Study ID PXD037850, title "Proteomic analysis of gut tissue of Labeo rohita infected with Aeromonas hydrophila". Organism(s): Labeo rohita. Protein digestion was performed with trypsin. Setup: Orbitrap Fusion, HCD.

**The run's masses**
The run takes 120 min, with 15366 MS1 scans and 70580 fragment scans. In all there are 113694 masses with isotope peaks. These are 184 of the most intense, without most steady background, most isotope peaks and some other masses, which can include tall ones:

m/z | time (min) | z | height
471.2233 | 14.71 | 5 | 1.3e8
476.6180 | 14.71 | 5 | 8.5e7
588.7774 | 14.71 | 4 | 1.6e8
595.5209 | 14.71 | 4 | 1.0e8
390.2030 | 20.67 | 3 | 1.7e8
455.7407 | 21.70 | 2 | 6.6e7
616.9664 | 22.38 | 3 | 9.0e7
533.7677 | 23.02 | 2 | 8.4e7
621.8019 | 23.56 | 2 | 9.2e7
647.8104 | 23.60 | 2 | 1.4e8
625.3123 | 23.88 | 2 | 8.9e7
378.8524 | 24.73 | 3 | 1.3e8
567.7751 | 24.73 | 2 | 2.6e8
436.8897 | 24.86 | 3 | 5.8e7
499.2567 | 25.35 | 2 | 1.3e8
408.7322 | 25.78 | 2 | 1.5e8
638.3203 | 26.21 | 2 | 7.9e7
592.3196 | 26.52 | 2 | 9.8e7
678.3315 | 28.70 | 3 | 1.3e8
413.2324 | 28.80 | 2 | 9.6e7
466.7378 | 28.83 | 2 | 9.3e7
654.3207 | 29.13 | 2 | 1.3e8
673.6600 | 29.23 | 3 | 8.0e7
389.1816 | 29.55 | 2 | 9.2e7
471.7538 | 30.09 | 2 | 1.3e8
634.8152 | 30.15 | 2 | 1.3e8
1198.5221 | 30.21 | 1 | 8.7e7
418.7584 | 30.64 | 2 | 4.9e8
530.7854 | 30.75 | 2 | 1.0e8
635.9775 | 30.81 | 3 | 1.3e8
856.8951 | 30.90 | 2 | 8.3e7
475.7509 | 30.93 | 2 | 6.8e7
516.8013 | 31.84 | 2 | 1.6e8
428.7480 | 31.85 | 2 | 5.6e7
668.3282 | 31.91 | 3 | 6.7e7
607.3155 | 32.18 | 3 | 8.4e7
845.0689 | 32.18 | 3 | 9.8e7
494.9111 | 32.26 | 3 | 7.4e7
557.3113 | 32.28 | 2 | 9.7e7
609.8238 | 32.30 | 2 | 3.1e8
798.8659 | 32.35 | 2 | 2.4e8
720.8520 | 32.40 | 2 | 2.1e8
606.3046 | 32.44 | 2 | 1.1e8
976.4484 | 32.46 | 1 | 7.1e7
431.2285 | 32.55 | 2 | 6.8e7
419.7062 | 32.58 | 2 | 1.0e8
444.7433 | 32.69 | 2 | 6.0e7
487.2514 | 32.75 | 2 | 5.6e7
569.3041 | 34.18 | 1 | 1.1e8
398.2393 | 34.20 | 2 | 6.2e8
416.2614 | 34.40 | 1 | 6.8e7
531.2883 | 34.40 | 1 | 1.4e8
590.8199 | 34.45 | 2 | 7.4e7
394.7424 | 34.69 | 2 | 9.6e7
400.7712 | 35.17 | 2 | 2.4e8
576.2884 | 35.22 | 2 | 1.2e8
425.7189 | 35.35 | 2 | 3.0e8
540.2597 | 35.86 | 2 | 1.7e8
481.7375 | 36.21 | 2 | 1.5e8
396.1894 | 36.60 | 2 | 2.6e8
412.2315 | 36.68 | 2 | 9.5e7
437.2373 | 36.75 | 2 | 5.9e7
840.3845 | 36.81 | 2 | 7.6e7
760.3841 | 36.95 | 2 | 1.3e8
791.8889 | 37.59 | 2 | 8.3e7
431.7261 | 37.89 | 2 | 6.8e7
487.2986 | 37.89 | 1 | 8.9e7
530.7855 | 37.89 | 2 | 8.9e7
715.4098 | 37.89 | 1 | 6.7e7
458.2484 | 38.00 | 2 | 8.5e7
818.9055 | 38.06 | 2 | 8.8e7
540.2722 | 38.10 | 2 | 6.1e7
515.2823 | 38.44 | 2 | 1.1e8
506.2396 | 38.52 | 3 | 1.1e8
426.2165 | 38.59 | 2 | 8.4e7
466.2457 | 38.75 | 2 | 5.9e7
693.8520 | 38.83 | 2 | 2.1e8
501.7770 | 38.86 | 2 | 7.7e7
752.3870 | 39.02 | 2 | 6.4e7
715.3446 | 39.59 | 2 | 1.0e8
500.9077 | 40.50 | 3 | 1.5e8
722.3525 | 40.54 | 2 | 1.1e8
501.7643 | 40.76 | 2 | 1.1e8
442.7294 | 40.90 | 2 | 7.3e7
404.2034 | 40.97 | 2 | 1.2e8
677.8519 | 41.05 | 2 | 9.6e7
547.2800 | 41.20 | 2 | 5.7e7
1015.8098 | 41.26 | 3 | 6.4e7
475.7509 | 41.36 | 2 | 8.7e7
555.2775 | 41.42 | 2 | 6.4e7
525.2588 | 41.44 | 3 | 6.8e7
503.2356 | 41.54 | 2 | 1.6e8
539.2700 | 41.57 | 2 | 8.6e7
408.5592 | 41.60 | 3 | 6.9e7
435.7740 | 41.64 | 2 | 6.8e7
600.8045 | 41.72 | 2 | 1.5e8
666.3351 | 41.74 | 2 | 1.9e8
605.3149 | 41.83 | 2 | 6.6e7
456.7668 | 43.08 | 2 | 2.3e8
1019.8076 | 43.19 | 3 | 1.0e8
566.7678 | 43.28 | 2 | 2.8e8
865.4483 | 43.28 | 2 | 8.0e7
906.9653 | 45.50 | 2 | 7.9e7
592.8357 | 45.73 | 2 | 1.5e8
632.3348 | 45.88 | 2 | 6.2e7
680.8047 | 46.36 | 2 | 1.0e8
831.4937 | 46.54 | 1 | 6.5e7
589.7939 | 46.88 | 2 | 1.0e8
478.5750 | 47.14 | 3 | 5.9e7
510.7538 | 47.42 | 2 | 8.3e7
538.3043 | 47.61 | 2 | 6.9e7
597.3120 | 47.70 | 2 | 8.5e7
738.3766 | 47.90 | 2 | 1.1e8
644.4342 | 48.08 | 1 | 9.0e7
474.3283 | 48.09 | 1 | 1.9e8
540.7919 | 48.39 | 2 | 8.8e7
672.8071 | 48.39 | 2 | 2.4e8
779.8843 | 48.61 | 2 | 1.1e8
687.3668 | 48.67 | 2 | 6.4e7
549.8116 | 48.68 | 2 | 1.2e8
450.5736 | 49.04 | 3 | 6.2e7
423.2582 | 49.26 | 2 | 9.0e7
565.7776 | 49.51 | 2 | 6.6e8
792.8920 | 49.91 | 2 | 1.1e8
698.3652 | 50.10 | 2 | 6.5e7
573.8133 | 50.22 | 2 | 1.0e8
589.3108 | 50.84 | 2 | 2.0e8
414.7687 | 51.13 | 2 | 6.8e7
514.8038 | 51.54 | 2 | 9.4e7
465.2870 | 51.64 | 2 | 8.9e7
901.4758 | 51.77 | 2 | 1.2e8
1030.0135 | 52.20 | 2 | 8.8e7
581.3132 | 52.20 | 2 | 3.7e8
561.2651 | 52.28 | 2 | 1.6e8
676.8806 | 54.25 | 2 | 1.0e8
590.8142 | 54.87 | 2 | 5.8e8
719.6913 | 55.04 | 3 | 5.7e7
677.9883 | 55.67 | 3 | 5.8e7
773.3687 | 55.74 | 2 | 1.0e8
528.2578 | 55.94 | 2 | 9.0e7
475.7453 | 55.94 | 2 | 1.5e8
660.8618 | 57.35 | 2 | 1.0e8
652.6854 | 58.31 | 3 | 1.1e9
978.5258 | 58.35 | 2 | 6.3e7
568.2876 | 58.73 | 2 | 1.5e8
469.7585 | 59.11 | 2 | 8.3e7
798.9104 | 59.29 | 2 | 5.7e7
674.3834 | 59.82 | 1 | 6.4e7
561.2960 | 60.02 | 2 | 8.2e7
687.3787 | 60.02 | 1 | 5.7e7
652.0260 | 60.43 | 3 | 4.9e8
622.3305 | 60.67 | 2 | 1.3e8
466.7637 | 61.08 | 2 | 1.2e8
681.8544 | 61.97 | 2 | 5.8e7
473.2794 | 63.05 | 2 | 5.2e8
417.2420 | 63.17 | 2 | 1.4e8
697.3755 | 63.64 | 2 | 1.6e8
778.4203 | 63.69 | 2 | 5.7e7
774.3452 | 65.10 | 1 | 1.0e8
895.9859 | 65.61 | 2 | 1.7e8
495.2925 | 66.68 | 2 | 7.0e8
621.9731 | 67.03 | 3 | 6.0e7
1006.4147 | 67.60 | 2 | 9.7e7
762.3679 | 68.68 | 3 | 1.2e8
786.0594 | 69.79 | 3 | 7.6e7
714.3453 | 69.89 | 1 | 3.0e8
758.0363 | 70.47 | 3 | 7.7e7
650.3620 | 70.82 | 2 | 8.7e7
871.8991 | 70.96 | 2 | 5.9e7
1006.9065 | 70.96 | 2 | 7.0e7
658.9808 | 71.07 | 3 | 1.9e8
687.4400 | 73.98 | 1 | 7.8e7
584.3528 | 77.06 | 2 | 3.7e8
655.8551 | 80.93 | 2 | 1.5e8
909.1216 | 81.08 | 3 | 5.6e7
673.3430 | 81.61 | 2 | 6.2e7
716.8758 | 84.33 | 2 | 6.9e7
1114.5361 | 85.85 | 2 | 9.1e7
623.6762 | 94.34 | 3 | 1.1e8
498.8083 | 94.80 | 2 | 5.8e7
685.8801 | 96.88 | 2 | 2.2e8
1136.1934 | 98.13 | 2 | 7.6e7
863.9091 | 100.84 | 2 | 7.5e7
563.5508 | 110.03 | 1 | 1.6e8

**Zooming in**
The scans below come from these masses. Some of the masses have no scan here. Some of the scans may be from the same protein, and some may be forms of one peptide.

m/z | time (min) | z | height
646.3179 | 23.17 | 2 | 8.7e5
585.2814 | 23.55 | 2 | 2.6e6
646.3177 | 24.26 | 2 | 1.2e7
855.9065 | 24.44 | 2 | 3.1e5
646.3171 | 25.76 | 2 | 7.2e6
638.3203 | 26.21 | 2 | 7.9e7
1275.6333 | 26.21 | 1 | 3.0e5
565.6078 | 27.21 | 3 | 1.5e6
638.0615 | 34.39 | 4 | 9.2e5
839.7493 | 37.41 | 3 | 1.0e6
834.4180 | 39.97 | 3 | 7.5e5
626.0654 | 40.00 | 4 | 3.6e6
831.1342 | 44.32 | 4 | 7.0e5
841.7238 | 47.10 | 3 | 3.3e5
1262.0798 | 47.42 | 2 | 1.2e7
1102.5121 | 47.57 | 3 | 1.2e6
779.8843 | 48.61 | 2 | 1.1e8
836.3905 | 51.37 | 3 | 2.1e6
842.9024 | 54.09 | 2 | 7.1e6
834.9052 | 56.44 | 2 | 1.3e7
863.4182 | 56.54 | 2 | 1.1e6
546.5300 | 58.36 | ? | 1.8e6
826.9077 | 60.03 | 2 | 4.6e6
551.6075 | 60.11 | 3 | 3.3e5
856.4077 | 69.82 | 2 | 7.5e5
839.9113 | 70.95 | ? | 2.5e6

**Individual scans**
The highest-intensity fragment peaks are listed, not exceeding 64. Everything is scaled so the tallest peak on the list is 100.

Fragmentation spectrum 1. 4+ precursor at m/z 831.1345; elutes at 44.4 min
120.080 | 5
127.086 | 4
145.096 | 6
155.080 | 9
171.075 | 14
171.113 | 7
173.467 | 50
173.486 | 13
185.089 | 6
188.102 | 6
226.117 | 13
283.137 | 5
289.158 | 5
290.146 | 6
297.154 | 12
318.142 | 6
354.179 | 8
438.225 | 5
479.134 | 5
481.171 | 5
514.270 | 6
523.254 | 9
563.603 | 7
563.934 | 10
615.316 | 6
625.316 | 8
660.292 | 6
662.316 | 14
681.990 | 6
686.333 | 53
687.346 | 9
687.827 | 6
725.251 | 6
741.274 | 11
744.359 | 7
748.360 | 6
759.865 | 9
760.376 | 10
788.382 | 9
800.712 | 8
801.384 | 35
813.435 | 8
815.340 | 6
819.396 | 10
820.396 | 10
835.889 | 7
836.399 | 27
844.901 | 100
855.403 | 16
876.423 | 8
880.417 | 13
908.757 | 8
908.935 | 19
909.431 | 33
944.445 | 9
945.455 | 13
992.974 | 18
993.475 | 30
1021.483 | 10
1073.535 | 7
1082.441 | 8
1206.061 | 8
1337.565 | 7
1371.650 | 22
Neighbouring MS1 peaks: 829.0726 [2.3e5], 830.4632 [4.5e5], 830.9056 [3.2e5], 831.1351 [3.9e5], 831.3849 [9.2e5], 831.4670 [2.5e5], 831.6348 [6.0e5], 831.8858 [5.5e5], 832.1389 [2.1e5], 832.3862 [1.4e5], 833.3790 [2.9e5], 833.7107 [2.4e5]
Peak identities: no ion series assigned
Call: unassigned

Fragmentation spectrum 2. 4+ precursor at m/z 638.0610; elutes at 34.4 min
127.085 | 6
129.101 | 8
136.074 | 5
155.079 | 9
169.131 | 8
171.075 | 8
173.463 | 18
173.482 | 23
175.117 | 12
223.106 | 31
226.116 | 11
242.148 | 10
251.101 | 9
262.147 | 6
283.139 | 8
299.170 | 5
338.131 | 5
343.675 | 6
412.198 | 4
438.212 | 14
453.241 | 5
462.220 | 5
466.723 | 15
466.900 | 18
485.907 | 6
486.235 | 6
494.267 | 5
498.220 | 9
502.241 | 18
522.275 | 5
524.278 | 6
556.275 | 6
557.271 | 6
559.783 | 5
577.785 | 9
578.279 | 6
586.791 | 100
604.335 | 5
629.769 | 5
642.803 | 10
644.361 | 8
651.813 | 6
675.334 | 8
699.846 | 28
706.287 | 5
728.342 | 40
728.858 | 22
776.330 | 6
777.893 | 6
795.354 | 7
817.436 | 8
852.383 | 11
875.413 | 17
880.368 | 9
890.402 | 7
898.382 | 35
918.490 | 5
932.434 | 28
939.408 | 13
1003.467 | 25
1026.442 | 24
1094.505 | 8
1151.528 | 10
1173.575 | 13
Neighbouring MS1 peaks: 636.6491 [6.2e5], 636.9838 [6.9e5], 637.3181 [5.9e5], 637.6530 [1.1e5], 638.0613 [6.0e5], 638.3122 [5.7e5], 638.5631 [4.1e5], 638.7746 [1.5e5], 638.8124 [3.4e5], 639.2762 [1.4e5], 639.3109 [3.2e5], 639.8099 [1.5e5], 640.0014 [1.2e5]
Peak identities: 175.117 y1, 242.148 int. GLA, 283.139 int. GPQ, 299.170 int. GP(ox)K, 438.212 y8++, 466.723 y9++, 466.900 y14+++, 485.907 y15+++, 498.220 b11++, 502.241 y10++, 524.278 int. PQGLAG, 578.279 y12-H2O++, 642.803 y13-NH3++, 675.334 y6, 699.846 y14++, 777.893 y16++, 875.413 y8, 880.368 b10-H2O, 898.382 b10, 932.434 y9, 1003.467 y10, 1094.505 b12, 1151.528 b13, 1173.575 y12
Call: GDAGP(ox)KGEP(ox)GPVGPQGLAGP(ox)SGEEGKR 0.35; else anything else 0.65

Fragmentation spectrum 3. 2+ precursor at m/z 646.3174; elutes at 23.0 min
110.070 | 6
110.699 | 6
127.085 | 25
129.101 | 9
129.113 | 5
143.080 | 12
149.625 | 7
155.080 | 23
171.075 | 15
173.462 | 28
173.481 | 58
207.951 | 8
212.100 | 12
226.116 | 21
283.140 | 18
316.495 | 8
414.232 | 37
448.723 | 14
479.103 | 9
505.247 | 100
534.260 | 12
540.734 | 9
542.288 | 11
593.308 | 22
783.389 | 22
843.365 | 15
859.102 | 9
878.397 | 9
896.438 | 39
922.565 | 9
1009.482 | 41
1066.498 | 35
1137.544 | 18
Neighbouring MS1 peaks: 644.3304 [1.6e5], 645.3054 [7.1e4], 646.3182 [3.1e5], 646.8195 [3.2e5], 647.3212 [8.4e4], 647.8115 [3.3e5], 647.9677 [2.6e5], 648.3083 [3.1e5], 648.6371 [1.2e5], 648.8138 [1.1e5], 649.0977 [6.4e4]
Peak identities: 127.085 a2, 129.101 y1-H2O, 143.080 int. GP(ox)-CO, 155.080 b2, 171.075 int. GP(ox), 226.116 b3, 283.140 b4, 414.232 y4, 448.723 y10++, 505.247 y11++, 542.288 y6, 783.389 y9, 878.397 b11, 896.438 y10, 1009.482 y11, 1066.498 y12, 1137.544 y13
Call: GPAGP(ox)P(ox)GPSGAP(ox)GPK 0.70; else anything else 0.30

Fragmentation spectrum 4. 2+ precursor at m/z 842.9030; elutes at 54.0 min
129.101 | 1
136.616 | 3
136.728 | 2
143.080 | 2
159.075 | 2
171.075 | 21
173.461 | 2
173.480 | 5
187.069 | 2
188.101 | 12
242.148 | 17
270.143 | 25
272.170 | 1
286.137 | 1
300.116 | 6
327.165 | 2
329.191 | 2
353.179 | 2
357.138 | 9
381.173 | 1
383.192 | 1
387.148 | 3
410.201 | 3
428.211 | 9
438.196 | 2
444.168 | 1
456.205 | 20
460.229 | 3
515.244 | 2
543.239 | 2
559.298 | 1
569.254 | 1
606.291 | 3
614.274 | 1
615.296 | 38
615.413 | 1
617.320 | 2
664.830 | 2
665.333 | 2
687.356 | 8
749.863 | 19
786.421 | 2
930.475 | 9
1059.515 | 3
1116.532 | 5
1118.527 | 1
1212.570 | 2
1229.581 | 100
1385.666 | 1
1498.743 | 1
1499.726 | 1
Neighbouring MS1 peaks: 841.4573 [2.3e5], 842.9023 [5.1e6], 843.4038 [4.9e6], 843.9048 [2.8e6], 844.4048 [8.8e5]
Peak identities: 143.080 int. P(ox)G-CO, 159.075 a2, 171.075 int. P(ox)G, 187.069 b2, 270.143 int. P(ox)GV, 272.170 y2, 300.116 b3, 327.165 int. GVP(ox)G, 329.191 y3, 357.138 b4, 383.192 int. P(ox)GVP(ox), 387.148 int. P(ox)GES, 428.211 a5, 438.196 b5-H2O, 444.168 int. P(ox)GESG, 456.205 b5, 460.229 y4, 543.239 int. P(ox)GESGV, 559.298 y5, 569.254 b6, 606.291 y13-H2O++, 615.296 y13++, 664.830 y14++, 665.333 y14++ M+1, 687.356 y7, 749.863 y16++, 786.421 y8, 930.475 y10, 1059.515 y11, 1116.532 y12, 1229.581 y13, 1385.666 y15
Call: GEP(ox)GVP(ox)GESGVAGVMGPR 0.90

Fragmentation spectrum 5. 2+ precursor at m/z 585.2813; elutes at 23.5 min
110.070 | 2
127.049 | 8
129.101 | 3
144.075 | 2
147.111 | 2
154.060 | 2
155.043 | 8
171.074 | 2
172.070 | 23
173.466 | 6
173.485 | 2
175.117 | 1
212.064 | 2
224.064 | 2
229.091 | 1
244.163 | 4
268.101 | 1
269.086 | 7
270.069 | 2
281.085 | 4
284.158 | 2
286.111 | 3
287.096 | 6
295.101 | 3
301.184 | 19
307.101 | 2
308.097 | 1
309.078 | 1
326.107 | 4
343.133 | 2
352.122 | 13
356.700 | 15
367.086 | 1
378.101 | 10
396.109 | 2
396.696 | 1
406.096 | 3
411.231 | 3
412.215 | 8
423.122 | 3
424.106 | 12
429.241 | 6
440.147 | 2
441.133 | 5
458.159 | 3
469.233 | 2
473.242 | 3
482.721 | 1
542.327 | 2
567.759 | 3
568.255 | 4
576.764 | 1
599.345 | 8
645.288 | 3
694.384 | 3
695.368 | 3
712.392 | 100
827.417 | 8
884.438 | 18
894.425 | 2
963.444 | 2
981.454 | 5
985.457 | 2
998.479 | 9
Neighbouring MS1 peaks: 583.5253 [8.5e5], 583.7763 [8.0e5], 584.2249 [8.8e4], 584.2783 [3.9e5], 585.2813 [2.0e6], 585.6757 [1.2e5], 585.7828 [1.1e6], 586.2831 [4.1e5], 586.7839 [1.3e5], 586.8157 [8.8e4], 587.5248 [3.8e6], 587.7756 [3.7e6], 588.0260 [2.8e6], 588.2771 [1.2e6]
Peak identities: 129.101 y1-H2O, 144.075 a2, 147.111 y1, 154.060 b2-H2O, 155.043 b2-NH3, 171.074 int. P(ox)G, 172.070 b2, 229.091 int. NN, 244.163 y2, 268.101 b3-H2O, 269.086 b3-NH3, 284.158 y3-NH3, 286.111 b3, 287.096 int. NGD, 301.184 y3, 326.107 b4-NH3, 343.133 b4, 356.700 y7++, 411.231 y4-H2O, 412.215 y4-NH3, 429.241 y4, 440.147 b5-H2O, 441.133 b5-NH3, 458.159 b5, 469.233 int. P(ox)GLQG, 542.327 y5, 576.764 precursor-NH3++, 599.345 y6, 695.368 y7-NH3, 712.392 y7, 827.417 y8, 884.438 y9, 981.454 y10-NH3, 998.479 y10
Call: GNNGDP(ox)GLQGPK 0.90

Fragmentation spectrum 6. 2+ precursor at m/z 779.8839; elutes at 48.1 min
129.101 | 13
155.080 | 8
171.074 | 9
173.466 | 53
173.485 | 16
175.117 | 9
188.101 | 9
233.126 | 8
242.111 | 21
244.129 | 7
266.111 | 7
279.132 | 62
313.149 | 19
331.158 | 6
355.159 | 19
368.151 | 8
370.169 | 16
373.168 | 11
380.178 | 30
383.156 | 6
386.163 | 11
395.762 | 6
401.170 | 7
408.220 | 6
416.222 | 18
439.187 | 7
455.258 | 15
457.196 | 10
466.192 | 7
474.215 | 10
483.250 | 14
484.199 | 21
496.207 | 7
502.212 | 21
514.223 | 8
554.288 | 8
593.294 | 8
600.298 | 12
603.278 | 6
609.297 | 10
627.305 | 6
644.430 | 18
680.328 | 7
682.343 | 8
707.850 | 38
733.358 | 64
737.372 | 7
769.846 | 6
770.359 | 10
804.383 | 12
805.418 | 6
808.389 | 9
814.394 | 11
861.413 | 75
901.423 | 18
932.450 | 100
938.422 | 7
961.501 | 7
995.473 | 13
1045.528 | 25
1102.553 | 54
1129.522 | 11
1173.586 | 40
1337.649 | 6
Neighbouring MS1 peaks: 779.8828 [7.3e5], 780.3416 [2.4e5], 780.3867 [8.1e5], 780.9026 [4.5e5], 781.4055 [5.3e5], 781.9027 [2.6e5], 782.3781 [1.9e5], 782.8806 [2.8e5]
Peak identities: 171.074 int. P(ox)G, 175.117 y1, 242.111 int. P(ox)GA, 313.149 int. P(ox)GAA, 368.151 b5-H2O, 370.169 int. P(ox)GAAG, 386.163 b5, 416.222 y4, 439.187 b6-H2O, 457.196 b6, 483.250 int. P(ox)GAAGI, 496.207 b7-H2O, 514.223 b7, 603.278 y6-NH3, 609.297 b8-H2O, 627.305 b8, 680.328 b9-H2O, 707.850 y16++, 733.358 y7, 804.383 y8, 808.389 b11-H2O, 861.413 y9, 932.450 y10, 1045.528 y11, 1102.553 y12, 1173.586 y13
Call: GSP(ox)GAAGIAGAP(ox)GFP(ox)GAR 0.65; else anything else 0.35

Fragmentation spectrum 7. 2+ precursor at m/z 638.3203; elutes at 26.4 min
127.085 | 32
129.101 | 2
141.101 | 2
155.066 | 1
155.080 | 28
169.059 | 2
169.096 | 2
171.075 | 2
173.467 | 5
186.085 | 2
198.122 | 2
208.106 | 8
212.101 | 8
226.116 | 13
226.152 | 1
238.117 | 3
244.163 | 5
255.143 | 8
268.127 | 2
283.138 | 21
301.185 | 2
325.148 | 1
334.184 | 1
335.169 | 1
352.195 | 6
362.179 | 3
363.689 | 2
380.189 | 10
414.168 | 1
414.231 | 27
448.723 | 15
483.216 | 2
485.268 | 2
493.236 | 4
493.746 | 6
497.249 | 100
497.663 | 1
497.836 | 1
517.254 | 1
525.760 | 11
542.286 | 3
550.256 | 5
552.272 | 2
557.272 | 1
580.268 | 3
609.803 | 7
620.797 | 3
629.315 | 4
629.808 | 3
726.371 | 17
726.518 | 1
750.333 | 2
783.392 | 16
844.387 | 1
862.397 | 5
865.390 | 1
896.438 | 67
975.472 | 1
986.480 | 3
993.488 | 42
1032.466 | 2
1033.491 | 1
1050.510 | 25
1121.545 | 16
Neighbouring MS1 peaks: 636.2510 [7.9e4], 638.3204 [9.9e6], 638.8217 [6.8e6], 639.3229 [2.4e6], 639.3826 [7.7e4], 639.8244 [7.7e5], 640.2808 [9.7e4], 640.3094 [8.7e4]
Peak identities: 127.085 a2, 129.101 y1-H2O, 141.101 int. PA-CO, 155.080 b2, 169.096 int. PA, 171.075 int. P(ox)G, 198.122 a3, 208.106 b3-H2O, 226.116 b3, 226.152 y2-H2O, 244.163 y2, 255.143 a4, 268.127 int. GPP(ox), 283.138 b4, 301.185 y3, 325.148 int. GPP(ox)G, 352.195 a5, 362.179 b5-H2O, 363.689 y8++, 380.189 b5, 414.231 y4, 448.723 y10++, 483.216 int. P(ox)GPSGA, 485.268 y5, 493.236 b6, 497.249 y11++, 525.760 y12++, 542.286 y6, 550.256 b7, 552.272 y13-H2O++, 609.803 y14++, 629.315 y7, 726.371 y8, 783.392 y9, 844.387 b11-H2O, 862.397 b11, 896.438 y10, 975.472 y11-H2O, 993.488 y11, 1032.466 b13, 1033.491 y12-NH3, 1050.510 y12, 1121.545 y13
Call: GPAGPP(ox)GPSGAP(ox)GPK 0.90

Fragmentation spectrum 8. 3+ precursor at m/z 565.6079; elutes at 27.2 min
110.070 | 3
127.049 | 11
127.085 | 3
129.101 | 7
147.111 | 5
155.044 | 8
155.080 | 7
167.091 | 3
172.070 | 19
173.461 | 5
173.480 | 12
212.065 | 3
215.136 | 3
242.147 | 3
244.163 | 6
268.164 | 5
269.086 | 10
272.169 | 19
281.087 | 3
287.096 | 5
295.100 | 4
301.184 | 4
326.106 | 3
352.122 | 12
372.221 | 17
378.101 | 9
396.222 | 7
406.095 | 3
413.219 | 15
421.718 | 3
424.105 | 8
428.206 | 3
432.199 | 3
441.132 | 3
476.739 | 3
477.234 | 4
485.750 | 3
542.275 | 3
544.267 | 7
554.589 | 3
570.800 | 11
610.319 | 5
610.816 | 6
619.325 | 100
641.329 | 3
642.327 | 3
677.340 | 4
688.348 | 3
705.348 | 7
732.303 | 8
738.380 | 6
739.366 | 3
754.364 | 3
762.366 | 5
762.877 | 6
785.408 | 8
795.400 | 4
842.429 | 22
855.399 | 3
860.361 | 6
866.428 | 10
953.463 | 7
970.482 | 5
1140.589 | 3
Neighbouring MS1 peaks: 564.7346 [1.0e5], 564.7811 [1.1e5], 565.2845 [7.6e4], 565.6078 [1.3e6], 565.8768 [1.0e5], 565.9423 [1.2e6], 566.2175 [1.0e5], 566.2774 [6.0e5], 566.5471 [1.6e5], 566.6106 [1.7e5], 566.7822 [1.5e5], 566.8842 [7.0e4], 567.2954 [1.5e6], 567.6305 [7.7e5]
Relative to scan 5, the neutral mass is about 525.25 Da heavier. Recurring here: that scan's b2, y1, y2 and y3. Moved by the same mass, divided by the ion's charge: that scan's y7++ to 619.325 (y13++ here).
Peak identities: 127.085 int. PG-CO, 129.101 y1-H2O, 147.111 y1, 155.044 b2-NH3, 155.080 int. PG, 172.070 b2, 242.147 int. LQ, 244.163 y2, 268.164 int. PGL, 269.086 b3-NH3, 287.096 int. NGD, 301.184 y3, 326.106 b4-NH3, 372.221 y4, 396.222 int. PGLQ, 421.718 y9++, 441.132 b5-NH3, 476.739 y10-H2O++, 477.234 y10-NH3++, 485.750 y10++, 544.267 y6, 570.800 y12++, 610.319 y13-H2O++, 610.816 y13-NH3++, 619.325 y13++, 705.348 y15++, 762.366 y16++, 785.408 y8, 842.429 y9, 953.463 y10-NH3, 970.482 y10, 1140.589 y12
Call: GNNGDPGLQGP(ox)KGDAGPK 0.75; else anything else 0.25

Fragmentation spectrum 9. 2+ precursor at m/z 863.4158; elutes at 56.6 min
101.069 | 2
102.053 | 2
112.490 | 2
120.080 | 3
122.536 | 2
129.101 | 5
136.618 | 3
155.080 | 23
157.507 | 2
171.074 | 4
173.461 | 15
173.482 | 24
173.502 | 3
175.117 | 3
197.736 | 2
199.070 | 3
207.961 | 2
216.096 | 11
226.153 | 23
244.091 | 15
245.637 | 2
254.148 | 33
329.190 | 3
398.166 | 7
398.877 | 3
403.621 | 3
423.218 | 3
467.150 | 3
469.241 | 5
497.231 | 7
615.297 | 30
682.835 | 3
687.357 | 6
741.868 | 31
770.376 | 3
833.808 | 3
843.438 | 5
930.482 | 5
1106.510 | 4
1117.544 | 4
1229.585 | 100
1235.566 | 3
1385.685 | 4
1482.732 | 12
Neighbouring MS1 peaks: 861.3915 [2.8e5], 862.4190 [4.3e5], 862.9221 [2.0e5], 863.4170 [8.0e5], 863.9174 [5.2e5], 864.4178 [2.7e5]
Peak identities: 102.053 imm E, 155.080 int. PG, 171.074 int. P(ox)G, 175.117 y1, 216.096 a2, 244.091 b2, 254.148 int. PGV, 329.190 y3, 398.166 b4, 497.231 b5, 615.297 y13++, 687.357 y7, 741.868 y16++, 843.438 y9, 930.482 y10, 1229.585 y13, 1385.685 y15, 1482.732 y16
Call: (cam)-GEPGVP(ox)GESGVAGVMGPR 0.40; else anything else 0.60

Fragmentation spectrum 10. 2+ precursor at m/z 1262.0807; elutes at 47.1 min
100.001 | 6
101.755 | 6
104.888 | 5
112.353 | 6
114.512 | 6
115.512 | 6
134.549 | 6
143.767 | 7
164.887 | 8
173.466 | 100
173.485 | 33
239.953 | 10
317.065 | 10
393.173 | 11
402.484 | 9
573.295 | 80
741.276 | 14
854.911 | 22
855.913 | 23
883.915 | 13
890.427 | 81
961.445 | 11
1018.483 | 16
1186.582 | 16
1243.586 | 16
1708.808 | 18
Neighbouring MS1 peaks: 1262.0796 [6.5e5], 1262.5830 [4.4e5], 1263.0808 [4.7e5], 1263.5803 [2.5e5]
Peak identities: 573.295 y7, 741.276 b9-NH3, 854.911 y20++, 890.427 y10, 1018.483 y12, 1186.582 y14, 1243.586 y15, 1708.808 y20
Call: GNDGNTGAAGPP(ox)GPTGPAGAP(ox)GFP(ox)GGAGAK 0.35; else anything else 0.65

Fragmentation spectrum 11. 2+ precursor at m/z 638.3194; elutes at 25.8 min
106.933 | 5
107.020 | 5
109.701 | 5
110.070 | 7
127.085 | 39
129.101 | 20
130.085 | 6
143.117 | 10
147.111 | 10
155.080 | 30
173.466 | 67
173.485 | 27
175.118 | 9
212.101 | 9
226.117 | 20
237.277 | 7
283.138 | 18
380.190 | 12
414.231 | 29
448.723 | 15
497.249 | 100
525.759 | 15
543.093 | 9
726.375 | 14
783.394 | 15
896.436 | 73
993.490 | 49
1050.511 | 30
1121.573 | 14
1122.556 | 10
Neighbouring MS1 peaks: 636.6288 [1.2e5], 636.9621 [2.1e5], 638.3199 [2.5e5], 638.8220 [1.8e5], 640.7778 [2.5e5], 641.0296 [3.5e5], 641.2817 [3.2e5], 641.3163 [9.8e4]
Same precursor as scan 7. Shared peaks include scan 7's y8, y9, y10, y10++, y11, y11++, y12 and y12++.
Peak identities: 127.085 a2, 129.101 y1-H2O, 130.085 y1-NH3, 147.111 y1, 155.080 b2, 226.117 b3, 283.138 b4, 380.190 b5, 414.231 y4, 448.723 y10++, 497.249 y11++, 525.759 y12++, 726.375 y8, 783.394 y9, 896.436 y10, 993.490 y11, 1050.511 y12
Call: GPAGPP(ox)GPSGAP(ox)GPK 0.70; else anything else 0.30

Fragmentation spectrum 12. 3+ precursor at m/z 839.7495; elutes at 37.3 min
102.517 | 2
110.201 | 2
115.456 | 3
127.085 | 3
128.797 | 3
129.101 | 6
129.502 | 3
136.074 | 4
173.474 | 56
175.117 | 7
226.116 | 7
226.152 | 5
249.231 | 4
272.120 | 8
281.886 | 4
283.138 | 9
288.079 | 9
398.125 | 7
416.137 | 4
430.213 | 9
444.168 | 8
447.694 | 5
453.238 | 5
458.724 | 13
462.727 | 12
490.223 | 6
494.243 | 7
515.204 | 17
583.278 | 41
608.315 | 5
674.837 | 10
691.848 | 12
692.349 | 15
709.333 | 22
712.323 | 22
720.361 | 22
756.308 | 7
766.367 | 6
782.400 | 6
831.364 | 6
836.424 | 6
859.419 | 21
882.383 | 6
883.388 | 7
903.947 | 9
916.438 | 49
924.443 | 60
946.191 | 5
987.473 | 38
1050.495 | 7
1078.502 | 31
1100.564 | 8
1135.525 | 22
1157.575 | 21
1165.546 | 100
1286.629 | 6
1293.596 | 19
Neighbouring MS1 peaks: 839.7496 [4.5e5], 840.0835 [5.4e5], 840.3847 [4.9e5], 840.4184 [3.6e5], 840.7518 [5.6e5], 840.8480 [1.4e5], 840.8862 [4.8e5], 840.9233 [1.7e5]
Peak identities: 175.117 y1, 226.116 int. PQ, 226.152 int. PK, 283.138 b7-H2O++, 430.213 y8++, 458.724 y9++, 490.223 b11++, 494.243 y10++, 583.278 b7, 691.848 y14++, 692.349 y14++ M+1, 709.333 b16++, 712.323 b8, 720.361 y15++, 859.419 y8, 882.383 b10, 916.438 y9, 987.473 y10, 1078.502 b12, 1100.564 y11, 1135.525 b13, 1157.575 y12
Call: GDAGPKGEP(ox)GPVGPQGLAGPSGEEGKR 0.40; else anything else 0.60

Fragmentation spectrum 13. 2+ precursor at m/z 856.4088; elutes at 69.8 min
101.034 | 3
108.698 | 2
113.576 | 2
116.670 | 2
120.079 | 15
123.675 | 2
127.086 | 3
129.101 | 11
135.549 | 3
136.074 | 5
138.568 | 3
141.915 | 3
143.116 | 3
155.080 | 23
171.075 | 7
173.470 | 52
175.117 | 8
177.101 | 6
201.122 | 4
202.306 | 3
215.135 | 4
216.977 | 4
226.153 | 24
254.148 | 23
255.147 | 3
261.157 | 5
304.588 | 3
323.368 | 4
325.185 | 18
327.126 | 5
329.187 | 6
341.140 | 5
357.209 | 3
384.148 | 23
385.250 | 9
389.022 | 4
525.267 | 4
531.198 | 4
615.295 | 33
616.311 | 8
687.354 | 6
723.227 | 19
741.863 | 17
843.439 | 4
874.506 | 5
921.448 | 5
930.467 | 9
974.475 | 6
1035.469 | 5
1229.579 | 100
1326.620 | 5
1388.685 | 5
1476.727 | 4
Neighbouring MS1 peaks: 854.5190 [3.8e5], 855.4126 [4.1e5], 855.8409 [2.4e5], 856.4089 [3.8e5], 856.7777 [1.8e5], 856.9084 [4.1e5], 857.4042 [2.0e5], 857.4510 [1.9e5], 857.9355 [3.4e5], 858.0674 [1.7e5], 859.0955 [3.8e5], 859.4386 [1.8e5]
Peak identities: 101.034 b1, 175.117 y1, 254.148 int. PGV, 327.126 b3, 329.187 y3, 384.148 b4, 615.295 y13++, 616.311 y6, 687.354 y7, 741.863 y16++, 843.439 y9, 930.467 y10, 1229.579 y13
Call: (carb)-GEPGVP(ox)GESGVAGVMGPR 0.40; else anything else 0.60

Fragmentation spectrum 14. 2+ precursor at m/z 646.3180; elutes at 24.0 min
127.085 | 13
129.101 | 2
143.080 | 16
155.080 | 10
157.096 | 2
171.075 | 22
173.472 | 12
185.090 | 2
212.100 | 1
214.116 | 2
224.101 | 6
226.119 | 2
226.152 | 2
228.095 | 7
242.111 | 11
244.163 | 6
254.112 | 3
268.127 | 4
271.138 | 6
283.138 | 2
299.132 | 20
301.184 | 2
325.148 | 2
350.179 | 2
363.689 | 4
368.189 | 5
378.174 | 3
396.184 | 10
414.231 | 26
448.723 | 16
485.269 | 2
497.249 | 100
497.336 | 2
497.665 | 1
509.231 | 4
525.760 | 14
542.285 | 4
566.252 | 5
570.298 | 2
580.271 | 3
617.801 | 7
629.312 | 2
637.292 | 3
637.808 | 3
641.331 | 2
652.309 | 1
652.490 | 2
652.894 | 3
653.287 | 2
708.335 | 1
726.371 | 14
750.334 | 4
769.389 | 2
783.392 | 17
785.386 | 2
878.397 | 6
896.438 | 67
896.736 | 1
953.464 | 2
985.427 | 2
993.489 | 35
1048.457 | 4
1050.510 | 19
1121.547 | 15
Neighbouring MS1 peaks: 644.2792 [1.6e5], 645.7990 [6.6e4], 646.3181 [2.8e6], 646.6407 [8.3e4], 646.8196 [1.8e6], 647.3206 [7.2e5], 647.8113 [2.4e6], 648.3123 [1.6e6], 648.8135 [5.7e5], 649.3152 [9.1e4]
Against scan 7, the neutral mass is about 16.00 Da heavier. Shared peaks include that scan's y9, y10, y10++, y11, y11++, y12, y12++ and y13. Moved by the same mass: that scan's b2 to 171.075, b3 to 242.111, b4 to 299.132, b5 to 396.184, b6 to 509.231.
Peak identities: 127.085 int. GP-CO, 129.101 y1-H2O, 143.080 a2, 155.080 int. GP, 157.096 int. P(ox)A-CO, 171.075 b2, 185.090 int. P(ox)A, 214.116 a3, 224.101 b3-H2O, 226.152 y2-H2O, 242.111 b3, 244.163 y2, 268.127 int. GPP(ox), 271.138 a4, 299.132 b4, 301.184 y3, 325.148 int. GPP(ox)G, 363.689 y8++, 368.189 a5, 378.174 b5-H2O, 396.184 b5, 414.231 y4, 448.723 y10++, 485.269 y5, 497.249 y11++, 509.231 b6, 525.760 y12++, 542.285 y6, 566.252 b7, 617.801 y14++, 726.371 y8, 750.334 b9, 783.392 y9, 878.397 b11, 896.438 y10, 993.489 y11, 1048.457 b13, 1050.510 y12, 1121.547 y13
Call: GP(ox)AGPP(ox)GPSGAP(ox)GPK 0.90

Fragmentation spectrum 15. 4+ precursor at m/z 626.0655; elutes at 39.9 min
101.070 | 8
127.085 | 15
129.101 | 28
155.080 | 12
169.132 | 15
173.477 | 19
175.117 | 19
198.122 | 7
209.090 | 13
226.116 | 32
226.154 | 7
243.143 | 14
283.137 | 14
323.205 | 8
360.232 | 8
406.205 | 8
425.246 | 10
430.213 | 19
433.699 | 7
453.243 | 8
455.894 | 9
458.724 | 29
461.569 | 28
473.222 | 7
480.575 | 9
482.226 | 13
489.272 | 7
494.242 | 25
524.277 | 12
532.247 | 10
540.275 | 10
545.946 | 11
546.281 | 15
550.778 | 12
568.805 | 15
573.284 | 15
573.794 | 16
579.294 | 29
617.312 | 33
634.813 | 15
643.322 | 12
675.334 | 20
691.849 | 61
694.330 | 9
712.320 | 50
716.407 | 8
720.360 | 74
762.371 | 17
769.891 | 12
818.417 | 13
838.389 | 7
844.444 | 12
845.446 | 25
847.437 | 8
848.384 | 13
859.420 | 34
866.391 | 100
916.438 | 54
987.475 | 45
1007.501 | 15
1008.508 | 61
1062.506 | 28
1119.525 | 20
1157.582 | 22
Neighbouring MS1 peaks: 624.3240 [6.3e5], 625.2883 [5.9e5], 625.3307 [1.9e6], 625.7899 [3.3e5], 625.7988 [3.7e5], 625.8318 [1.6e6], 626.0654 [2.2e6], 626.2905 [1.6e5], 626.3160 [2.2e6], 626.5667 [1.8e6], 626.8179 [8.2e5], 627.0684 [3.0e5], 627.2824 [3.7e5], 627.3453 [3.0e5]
Peak identities: 101.070 imm Q, 127.085 int. GP-CO, 155.080 int. GP, 175.117 y1, 198.122 int. PQ-CO, 226.116 int. PQ, 226.154 int. PK, 283.137 b7-H2O++, 360.232 y3, 430.213 y8++, 433.699 b10++, 458.724 y9++, 461.569 y14+++, 473.222 b11-H2O++, 480.575 y15+++, 482.226 b11++, 489.272 y4, 494.242 y10++, 524.277 int. PQGLAG, 545.946 y17+++, 546.281 y17+++ M+1, 550.778 y11++, 579.294 y12++, 634.813 y13-NH3++, 643.322 y13++, 675.334 y6, 691.849 y14++, 712.320 b8, 720.360 y15++, 762.371 y7, 769.891 y16++, 818.417 y17++, 848.384 b10-H2O, 859.420 y8, 866.391 b10, 916.438 y9, 987.475 y10, 1062.506 b12, 1119.525 b13, 1157.582 y12
Call: GDAGPKGEPGPVGPQGLAGPSGEEGKR 0.99

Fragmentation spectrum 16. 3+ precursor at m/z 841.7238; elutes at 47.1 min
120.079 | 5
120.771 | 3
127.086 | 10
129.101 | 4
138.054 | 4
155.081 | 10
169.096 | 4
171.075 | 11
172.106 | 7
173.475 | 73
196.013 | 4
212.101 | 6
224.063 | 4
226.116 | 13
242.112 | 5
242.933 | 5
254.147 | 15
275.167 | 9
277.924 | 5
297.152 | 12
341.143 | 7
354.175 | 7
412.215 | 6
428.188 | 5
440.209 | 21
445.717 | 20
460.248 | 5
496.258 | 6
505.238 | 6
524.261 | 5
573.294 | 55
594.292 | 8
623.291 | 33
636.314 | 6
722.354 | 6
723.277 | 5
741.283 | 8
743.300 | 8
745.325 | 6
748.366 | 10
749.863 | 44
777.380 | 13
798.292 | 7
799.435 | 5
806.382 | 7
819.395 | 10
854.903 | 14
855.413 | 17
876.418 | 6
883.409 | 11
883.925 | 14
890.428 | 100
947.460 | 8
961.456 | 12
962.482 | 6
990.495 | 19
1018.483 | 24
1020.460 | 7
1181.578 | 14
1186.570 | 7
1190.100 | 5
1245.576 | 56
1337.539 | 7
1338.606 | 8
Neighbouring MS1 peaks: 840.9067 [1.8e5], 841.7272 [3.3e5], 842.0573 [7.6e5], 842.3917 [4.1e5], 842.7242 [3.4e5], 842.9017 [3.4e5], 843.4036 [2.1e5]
Peak identities: 120.079 imm F, 129.101 y1-H2O, 226.116 int. AGP, 242.112 int. GAP(ox), 275.167 y3, 297.152 int. AAGP, 445.717 y10++, 460.248 y6, 573.294 y7, 749.863 y18++, 777.380 y9, 798.292 b10-NH3, 806.382 y19++, 854.903 y20++, 883.409 y21++, 890.428 y10, 961.456 y11, 1018.483 y12, 1186.570 y14, 1337.539 b16
Call: GNDGNTGAAGPP(ox)GPTGPAGAP(ox)GFP(ox)GGAGAK 0.35; else anything else 0.65

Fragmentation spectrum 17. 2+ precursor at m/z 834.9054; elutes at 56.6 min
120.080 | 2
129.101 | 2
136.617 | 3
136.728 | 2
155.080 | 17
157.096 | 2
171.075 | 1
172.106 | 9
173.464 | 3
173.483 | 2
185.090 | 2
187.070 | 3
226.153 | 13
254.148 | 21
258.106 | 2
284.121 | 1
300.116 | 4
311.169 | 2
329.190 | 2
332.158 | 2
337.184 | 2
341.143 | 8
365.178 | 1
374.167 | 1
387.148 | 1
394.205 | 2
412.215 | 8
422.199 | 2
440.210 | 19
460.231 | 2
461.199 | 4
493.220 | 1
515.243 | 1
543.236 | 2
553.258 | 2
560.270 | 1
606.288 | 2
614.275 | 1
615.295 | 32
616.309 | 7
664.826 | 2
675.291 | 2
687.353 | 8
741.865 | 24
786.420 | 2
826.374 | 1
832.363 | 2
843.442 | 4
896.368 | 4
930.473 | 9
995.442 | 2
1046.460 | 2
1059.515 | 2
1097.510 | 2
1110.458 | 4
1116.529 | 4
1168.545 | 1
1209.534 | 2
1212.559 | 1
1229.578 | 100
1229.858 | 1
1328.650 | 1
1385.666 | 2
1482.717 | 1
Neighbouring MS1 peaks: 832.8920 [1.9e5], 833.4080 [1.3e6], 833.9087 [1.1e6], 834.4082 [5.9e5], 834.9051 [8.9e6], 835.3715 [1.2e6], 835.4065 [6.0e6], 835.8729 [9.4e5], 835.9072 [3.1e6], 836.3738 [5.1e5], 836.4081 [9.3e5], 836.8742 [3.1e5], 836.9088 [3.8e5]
Compared with scan 4, this peptide measures about 16.00 Da lighter. Recurring here: scan 4's y8, y10, y11, y12, y13, y13++, y14++ and y15. Moved by the same mass, divided by the ion's charge: that scan's b3 to 284.121, b4 to 341.143, b5 to 440.210, b6 to 553.258, y16++ to 741.865.
Peak identities: 129.101 int. GV-CO, 155.080 int. PG, 157.096 int. GV, 171.075 int. P(ox)G, 187.070 b2, 254.148 int. PGV, 284.121 b3, 300.116 int. P(ox)GE, 329.190 y3, 341.143 b4, 387.148 int. P(ox)GES, 412.215 a5, 422.199 b5-H2O, 440.210 b5, 460.231 y4, 543.236 int. P(ox)GESGV, 553.258 b6, 606.288 y13-H2O++, 615.295 y13++, 664.826 y14++, 687.353 y7, 741.865 y16++, 786.420 y8, 826.374 precursor-NH3++, 843.442 y9, 930.473 y10, 1059.515 y11, 1116.529 y12, 1212.559 y13-NH3, 1229.578 y13, 1328.650 y14, 1385.666 y15, 1482.717 y16
Call: GEPGVP(ox)GESGVAGVMGPR 0.99

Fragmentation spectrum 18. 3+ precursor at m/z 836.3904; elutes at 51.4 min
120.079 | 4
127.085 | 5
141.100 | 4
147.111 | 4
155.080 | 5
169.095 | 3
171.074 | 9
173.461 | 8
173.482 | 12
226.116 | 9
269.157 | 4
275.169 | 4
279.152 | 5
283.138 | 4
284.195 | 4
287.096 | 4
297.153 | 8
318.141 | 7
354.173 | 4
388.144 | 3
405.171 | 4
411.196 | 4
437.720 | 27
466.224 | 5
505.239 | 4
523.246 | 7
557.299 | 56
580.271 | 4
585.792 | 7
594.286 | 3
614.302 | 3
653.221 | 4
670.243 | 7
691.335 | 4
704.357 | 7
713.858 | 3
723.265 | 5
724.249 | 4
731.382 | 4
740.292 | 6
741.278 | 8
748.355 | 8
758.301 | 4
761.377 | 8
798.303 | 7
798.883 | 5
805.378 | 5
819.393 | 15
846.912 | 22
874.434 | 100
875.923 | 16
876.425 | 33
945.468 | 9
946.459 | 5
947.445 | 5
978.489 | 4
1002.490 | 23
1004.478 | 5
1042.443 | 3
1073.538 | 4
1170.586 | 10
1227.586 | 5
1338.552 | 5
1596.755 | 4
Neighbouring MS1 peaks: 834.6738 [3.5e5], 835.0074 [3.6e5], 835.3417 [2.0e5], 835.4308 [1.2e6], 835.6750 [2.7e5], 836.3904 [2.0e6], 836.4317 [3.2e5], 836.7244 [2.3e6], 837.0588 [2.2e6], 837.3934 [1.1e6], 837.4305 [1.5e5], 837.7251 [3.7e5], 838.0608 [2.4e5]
Peak identities: 120.079 imm F, 127.085 int. GP-CO, 141.100 int. PA-CO, 147.111 y1, 155.080 int. GP, 169.095 int. PA, 171.074 int. P(ox)G, 226.116 int. AGP, 275.169 y3, 279.152 y7++, 283.138 int. GPAG, 287.096 b3, 297.153 int. AAGP, 318.141 int. P(ox)GF, 388.144 int. DGNT, 411.196 int. PGGAGA, 437.720 y10++, 466.224 int. PP(ox)GPT, 523.246 int. PP(ox)GPTG, 557.299 y7, 585.792 y14++, 614.302 y15++, 740.292 b9-H2O, 741.278 b9-NH3, 758.301 b9, 846.912 y20++, 874.434 y10, 945.468 y11, 946.459 y23++, 1002.490 y12, 1170.586 y14
Call: GNDGNTGAAGPP(ox)GPTGPAGAP(ox)GFPGGAGAK 0.35; else anything else 0.65

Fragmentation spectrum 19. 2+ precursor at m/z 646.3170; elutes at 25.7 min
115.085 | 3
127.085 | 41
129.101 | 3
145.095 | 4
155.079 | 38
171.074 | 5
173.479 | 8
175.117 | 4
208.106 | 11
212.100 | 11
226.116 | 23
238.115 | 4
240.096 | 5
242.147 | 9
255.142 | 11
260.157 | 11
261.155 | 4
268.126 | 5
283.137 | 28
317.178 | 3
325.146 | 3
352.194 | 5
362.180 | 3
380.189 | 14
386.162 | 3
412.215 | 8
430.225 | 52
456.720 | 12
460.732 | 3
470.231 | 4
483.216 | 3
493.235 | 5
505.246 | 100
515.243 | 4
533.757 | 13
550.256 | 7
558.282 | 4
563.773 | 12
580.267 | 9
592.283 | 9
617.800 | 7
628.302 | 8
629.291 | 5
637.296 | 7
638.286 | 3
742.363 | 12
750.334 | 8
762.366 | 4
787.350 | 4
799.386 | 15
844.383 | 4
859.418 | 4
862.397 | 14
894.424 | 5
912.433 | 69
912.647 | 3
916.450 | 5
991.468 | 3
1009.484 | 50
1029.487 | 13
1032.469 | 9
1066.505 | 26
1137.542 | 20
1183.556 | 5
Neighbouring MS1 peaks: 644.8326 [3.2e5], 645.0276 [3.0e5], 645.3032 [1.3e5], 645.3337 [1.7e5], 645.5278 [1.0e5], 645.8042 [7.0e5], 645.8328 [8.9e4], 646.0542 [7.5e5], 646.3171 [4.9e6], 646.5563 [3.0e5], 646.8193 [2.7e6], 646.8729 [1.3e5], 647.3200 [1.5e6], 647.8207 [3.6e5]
Against scan 7, the neutral mass is about 15.99 Da heavier. The peaks in common include scan 7's b2, b3, b4, b5, b6, b7, b11 and b13. Moved by the same mass: that scan's y2 to 260.157, y3 to 317.178, y4 to 430.225, y6 to 558.282, y8 to 742.363.
Peak identities: 127.085 a2, 129.101 y1-H2O, 155.079 b2, 171.074 int. P(ox)G, 208.106 b3-H2O, 226.116 b3, 242.147 y2-H2O, 255.142 a4, 260.157 y2, 268.126 int. GPP(ox), 283.137 b4, 317.178 y3, 325.146 int. GPP(ox)G, 352.194 a5, 362.180 b5-H2O, 380.189 b5, 412.215 y4-H2O, 430.225 y4, 456.720 y10++, 483.216 int. P(ox)GPSGA, 493.235 b6, 505.246 y11++, 533.757 y12++, 550.256 b7, 558.282 y6, 617.800 y14++, 629.291 b8-H2O, 742.363 y8, 799.386 y9, 844.383 b11-H2O, 862.397 b11, 894.424 y10-H2O, 912.433 y10, 991.468 y11-H2O, 1009.484 y11, 1032.469 b13, 1066.505 y12, 1137.542 y13
Call: GPAGPP(ox)GPSGAP(ox)GP(ox)K 0.75; else anything else 0.25

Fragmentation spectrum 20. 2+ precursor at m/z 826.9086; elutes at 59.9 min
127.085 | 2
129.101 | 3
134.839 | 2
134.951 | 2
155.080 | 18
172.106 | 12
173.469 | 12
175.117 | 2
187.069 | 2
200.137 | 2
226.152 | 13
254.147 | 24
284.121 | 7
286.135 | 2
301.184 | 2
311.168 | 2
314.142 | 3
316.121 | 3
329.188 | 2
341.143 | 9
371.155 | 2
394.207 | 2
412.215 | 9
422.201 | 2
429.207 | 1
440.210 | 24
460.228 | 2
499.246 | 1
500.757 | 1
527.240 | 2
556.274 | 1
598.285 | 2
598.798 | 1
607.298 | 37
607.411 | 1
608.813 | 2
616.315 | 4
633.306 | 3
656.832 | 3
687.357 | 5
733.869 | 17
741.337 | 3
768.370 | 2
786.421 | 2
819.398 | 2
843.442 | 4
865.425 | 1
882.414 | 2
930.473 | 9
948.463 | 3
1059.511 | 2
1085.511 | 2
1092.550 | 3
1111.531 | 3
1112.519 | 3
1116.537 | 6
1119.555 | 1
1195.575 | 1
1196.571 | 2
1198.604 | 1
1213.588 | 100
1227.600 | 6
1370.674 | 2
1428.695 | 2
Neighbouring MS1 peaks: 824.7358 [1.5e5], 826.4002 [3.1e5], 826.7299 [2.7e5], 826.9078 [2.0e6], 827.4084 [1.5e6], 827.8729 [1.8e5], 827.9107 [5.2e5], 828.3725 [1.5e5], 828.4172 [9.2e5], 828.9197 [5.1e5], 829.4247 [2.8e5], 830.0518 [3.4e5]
Against scan 17, this peptide measures about 15.99 Da lighter. The peaks in common include scan 17's y3, y4, y7, y8, y9, y10, y11 and y12. Shifted by that mass, divided by the ion's charge: scan 17's y13 to 1213.588, y13++ to 607.298, y14++ to 656.832, y16++ to 733.869.
Peak identities: 127.085 int. PG-CO, 155.080 int. PG, 175.117 y1, 187.069 b2, 254.147 int. PGV, 284.121 b3, 311.168 int. GVPG, 329.188 y3, 341.143 b4, 371.155 int. PGES, 412.215 a5, 422.201 b5-H2O, 440.210 b5, 460.228 y4, 527.240 int. PGESGV, 607.298 y13++, 616.315 y6, 656.832 y14++, 687.357 y7, 733.869 y16++, 786.421 y8, 843.442 y9, 930.473 y10, 1059.511 y11, 1116.537 y12, 1195.575 y13-H2O, 1196.571 y13-NH3, 1213.588 y13
Call: GEPGVPGESGVAGVMGPR 0.99

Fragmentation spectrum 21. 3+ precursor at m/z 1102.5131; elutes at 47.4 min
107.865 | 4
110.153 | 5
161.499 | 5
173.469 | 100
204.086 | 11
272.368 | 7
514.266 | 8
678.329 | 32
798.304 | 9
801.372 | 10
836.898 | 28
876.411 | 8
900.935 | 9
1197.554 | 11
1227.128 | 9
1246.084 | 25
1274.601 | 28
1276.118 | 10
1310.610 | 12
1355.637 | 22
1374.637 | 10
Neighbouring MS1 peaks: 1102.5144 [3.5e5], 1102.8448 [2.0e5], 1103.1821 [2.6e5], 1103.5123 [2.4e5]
Peak identities: 514.266 y6, 678.329 y16++, 798.304 b10-NH3, 801.372 y9, 836.898 y19++, 900.935 y21++, 1197.554 y28++, 1246.084 y29++, 1274.601 y30++, 1355.637 y16
Call: GNDGNTGAAGPP(ox)GPTGPAGAP(ox)GFP(ox)GGAGAKGETGPAGGR 0.30; else anything else 0.70

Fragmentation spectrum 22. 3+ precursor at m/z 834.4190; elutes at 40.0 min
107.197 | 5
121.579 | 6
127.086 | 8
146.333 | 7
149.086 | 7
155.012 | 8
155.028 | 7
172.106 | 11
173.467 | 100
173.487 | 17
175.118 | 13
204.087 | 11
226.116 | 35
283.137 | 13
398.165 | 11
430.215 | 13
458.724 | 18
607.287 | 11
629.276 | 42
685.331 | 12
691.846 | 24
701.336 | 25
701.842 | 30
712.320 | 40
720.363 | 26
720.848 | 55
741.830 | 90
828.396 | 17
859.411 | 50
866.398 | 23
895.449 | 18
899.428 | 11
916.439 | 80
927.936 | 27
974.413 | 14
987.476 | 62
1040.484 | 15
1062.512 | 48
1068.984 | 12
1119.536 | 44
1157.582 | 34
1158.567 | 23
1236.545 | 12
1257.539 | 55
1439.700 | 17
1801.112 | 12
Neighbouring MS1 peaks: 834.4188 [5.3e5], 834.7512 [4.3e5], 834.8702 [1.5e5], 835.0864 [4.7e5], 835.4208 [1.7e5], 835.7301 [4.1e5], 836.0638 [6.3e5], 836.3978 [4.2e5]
The same neutral mass as scan 15, in a different charge state and at about the same time. Shared peaks include that scan's y8, y8++, y9, y9++, y10, y12, y14++ and y15++.
Peak identities: 172.106 y3-NH3++, 175.118 y1, 226.116 int. PQ, 283.137 b7-H2O++, 398.165 b5, 430.215 y8++, 458.724 y9++, 691.846 y14++, 701.336 b16++, 701.842 b16++ M+1, 712.320 b8, 720.363 y15++, 828.396 precursor-H2O+++, 859.411 y8, 866.398 b10, 895.449 y19++, 899.428 y9-NH3, 916.439 y9, 987.476 y10, 1062.512 b12, 1119.536 b13, 1157.582 y12, 1439.700 y15
Call: GDAGPKGEPGPVGPQGLAGPSGEEGKR 0.90

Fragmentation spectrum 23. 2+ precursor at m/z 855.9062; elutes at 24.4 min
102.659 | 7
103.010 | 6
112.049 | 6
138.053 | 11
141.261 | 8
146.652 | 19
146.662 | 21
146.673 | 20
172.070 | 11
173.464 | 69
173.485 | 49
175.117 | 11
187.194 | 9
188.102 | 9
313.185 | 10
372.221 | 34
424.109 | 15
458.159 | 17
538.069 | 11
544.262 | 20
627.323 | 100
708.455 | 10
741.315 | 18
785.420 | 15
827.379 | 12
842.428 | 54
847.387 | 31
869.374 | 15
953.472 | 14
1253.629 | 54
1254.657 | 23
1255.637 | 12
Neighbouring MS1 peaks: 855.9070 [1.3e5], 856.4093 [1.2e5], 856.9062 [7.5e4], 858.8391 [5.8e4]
Peak identities: 172.070 b2, 372.221 y4, 458.159 b5, 544.262 y6, 627.323 y13++, 741.315 b8, 785.420 y8, 827.379 y17++, 842.428 y9, 847.387 precursor-NH3++, 869.374 b9, 953.472 y10-NH3, 1253.629 y13
Call: GNNGDP(ox)GLQGP(ox)KGDAGPK 0.40; else anything else 0.60

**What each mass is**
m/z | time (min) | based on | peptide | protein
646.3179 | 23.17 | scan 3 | GPAGP(ox)P(ox)GPSGAP(ox)GPK (uncertain) | Collagen alpha-1(I) chain (A0ABQ8M7K3), if the peptide is right
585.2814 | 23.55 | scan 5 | GNNGDP(ox)GLQGPK | Collagen alpha-1(I) chain (A0ABQ8M7K3)
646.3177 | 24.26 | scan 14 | GP(ox)AGPP(ox)GPSGAP(ox)GPK | Collagen alpha-1(I) chain (A0ABQ8M7K3)
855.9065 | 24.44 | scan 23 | GNNGDP(ox)GLQGP(ox)KGDAGPK (only a guess) | Collagen alpha-1(I) chain (A0ABQ8M7K3), if the peptide is right
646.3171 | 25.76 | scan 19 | GPAGPP(ox)GPSGAP(ox)GP(ox)K (uncertain) | Collagen alpha-1(I) chain (A0ABQ8M7K3), if the peptide is right
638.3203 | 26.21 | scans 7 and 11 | GPAGPP(ox)GPSGAP(ox)GPK | Collagen alpha-1(I) chain (A0ABQ8M7K3)
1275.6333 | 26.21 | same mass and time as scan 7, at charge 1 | GPAGPP(ox)GPSGAP(ox)GPK | Collagen alpha-1(I) chain (A0ABQ8M7K3)
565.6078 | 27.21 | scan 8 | GNNGDPGLQGP(ox)KGDAGPK (uncertain) | Collagen alpha-1(I) chain (A0ABQ8M7K3), if the peptide is right
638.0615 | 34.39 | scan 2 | GDAGP(ox)KGEP(ox)GPVGPQGLAGP(ox)SGEEGKR (only a guess) | Collagen alpha-1(I) chain (A0ABQ8M7K3), if the peptide is right
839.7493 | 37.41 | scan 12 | GDAGPKGEP(ox)GPVGPQGLAGPSGEEGKR (only a guess) | Collagen alpha-1(I) chain (A0ABQ8M7K3), if the peptide is right
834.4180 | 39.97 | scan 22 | GDAGPKGEPGPVGPQGLAGPSGEEGKR | Collagen alpha-1(I) chain (A0ABQ8M7K3)
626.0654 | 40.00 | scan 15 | GDAGPKGEPGPVGPQGLAGPSGEEGKR | Collagen alpha-1(I) chain (A0ABQ8M7K3)
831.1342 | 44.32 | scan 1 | unknown | -
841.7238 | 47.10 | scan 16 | GNDGNTGAAGPP(ox)GPTGPAGAP(ox)GFP(ox)GGAGAK (only a guess) | Collagen alpha-1(I) chain (A0ABQ8M7K3), if the peptide is right
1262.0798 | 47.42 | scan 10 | GNDGNTGAAGPP(ox)GPTGPAGAP(ox)GFP(ox)GGAGAK (only a guess) | Collagen alpha-1(I) chain (A0ABQ8M7K3), if the peptide is right
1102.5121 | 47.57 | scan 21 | GNDGNTGAAGPP(ox)GPTGPAGAP(ox)GFP(ox)GGAGAKGETGPAGGR (only a guess) | Collagen alpha-1(I) chain (A0ABQ8M7K3), if the peptide is right
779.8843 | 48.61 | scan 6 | GSP(ox)GAAGIAGAP(ox)GFP(ox)GAR (uncertain) | Collagen alpha-1(I) chain (A0ABQ8M7K3), if the peptide is right
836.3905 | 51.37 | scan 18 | GNDGNTGAAGPP(ox)GPTGPAGAP(ox)GFPGGAGAK (only a guess) | Collagen alpha-1(I) chain (A0ABQ8M7K3), if the peptide is right
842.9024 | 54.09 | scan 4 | GEP(ox)GVP(ox)GESGVAGVMGPR | Collagen alpha-1(I) chain (A0ABQ8M7K3)
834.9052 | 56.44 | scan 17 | GEPGVP(ox)GESGVAGVMGPR | Collagen alpha-1(I) chain (A0ABQ8M7K3)
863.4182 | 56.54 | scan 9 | (cam)-GEPGVP(ox)GESGVAGVMGPR (only a guess) | Collagen alpha-1(I) chain (A0ABQ8M7K3), if the peptide is right
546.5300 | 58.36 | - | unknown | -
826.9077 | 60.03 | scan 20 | GEPGVPGESGVAGVMGPR | Collagen alpha-1(I) chain (A0ABQ8M7K3)
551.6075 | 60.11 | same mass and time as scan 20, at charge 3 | GEPGVPGESGVAGVMGPR | Collagen alpha-1(I) chain (A0ABQ8M7K3)
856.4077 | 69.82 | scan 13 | (carb)-GEPGVP(ox)GESGVAGVMGPR (only a guess) | Collagen alpha-1(I) chain (A0ABQ8M7K3), if the peptide is right
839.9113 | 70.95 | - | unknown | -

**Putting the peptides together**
- Scans 4, 5, 7, 14, 15, 17, 20 and 22: 4 peptides of Collagen alpha-1(I) chain (H4Q32_017025, A0ABQ8M7K3). These scans cover residues 268-285 and 397-450 of its 1468 residues. Scans 2, 3, 6, 8, 9, 10, 11, 12, 13, 16, 18, 19, 21 and 23 may belong here too.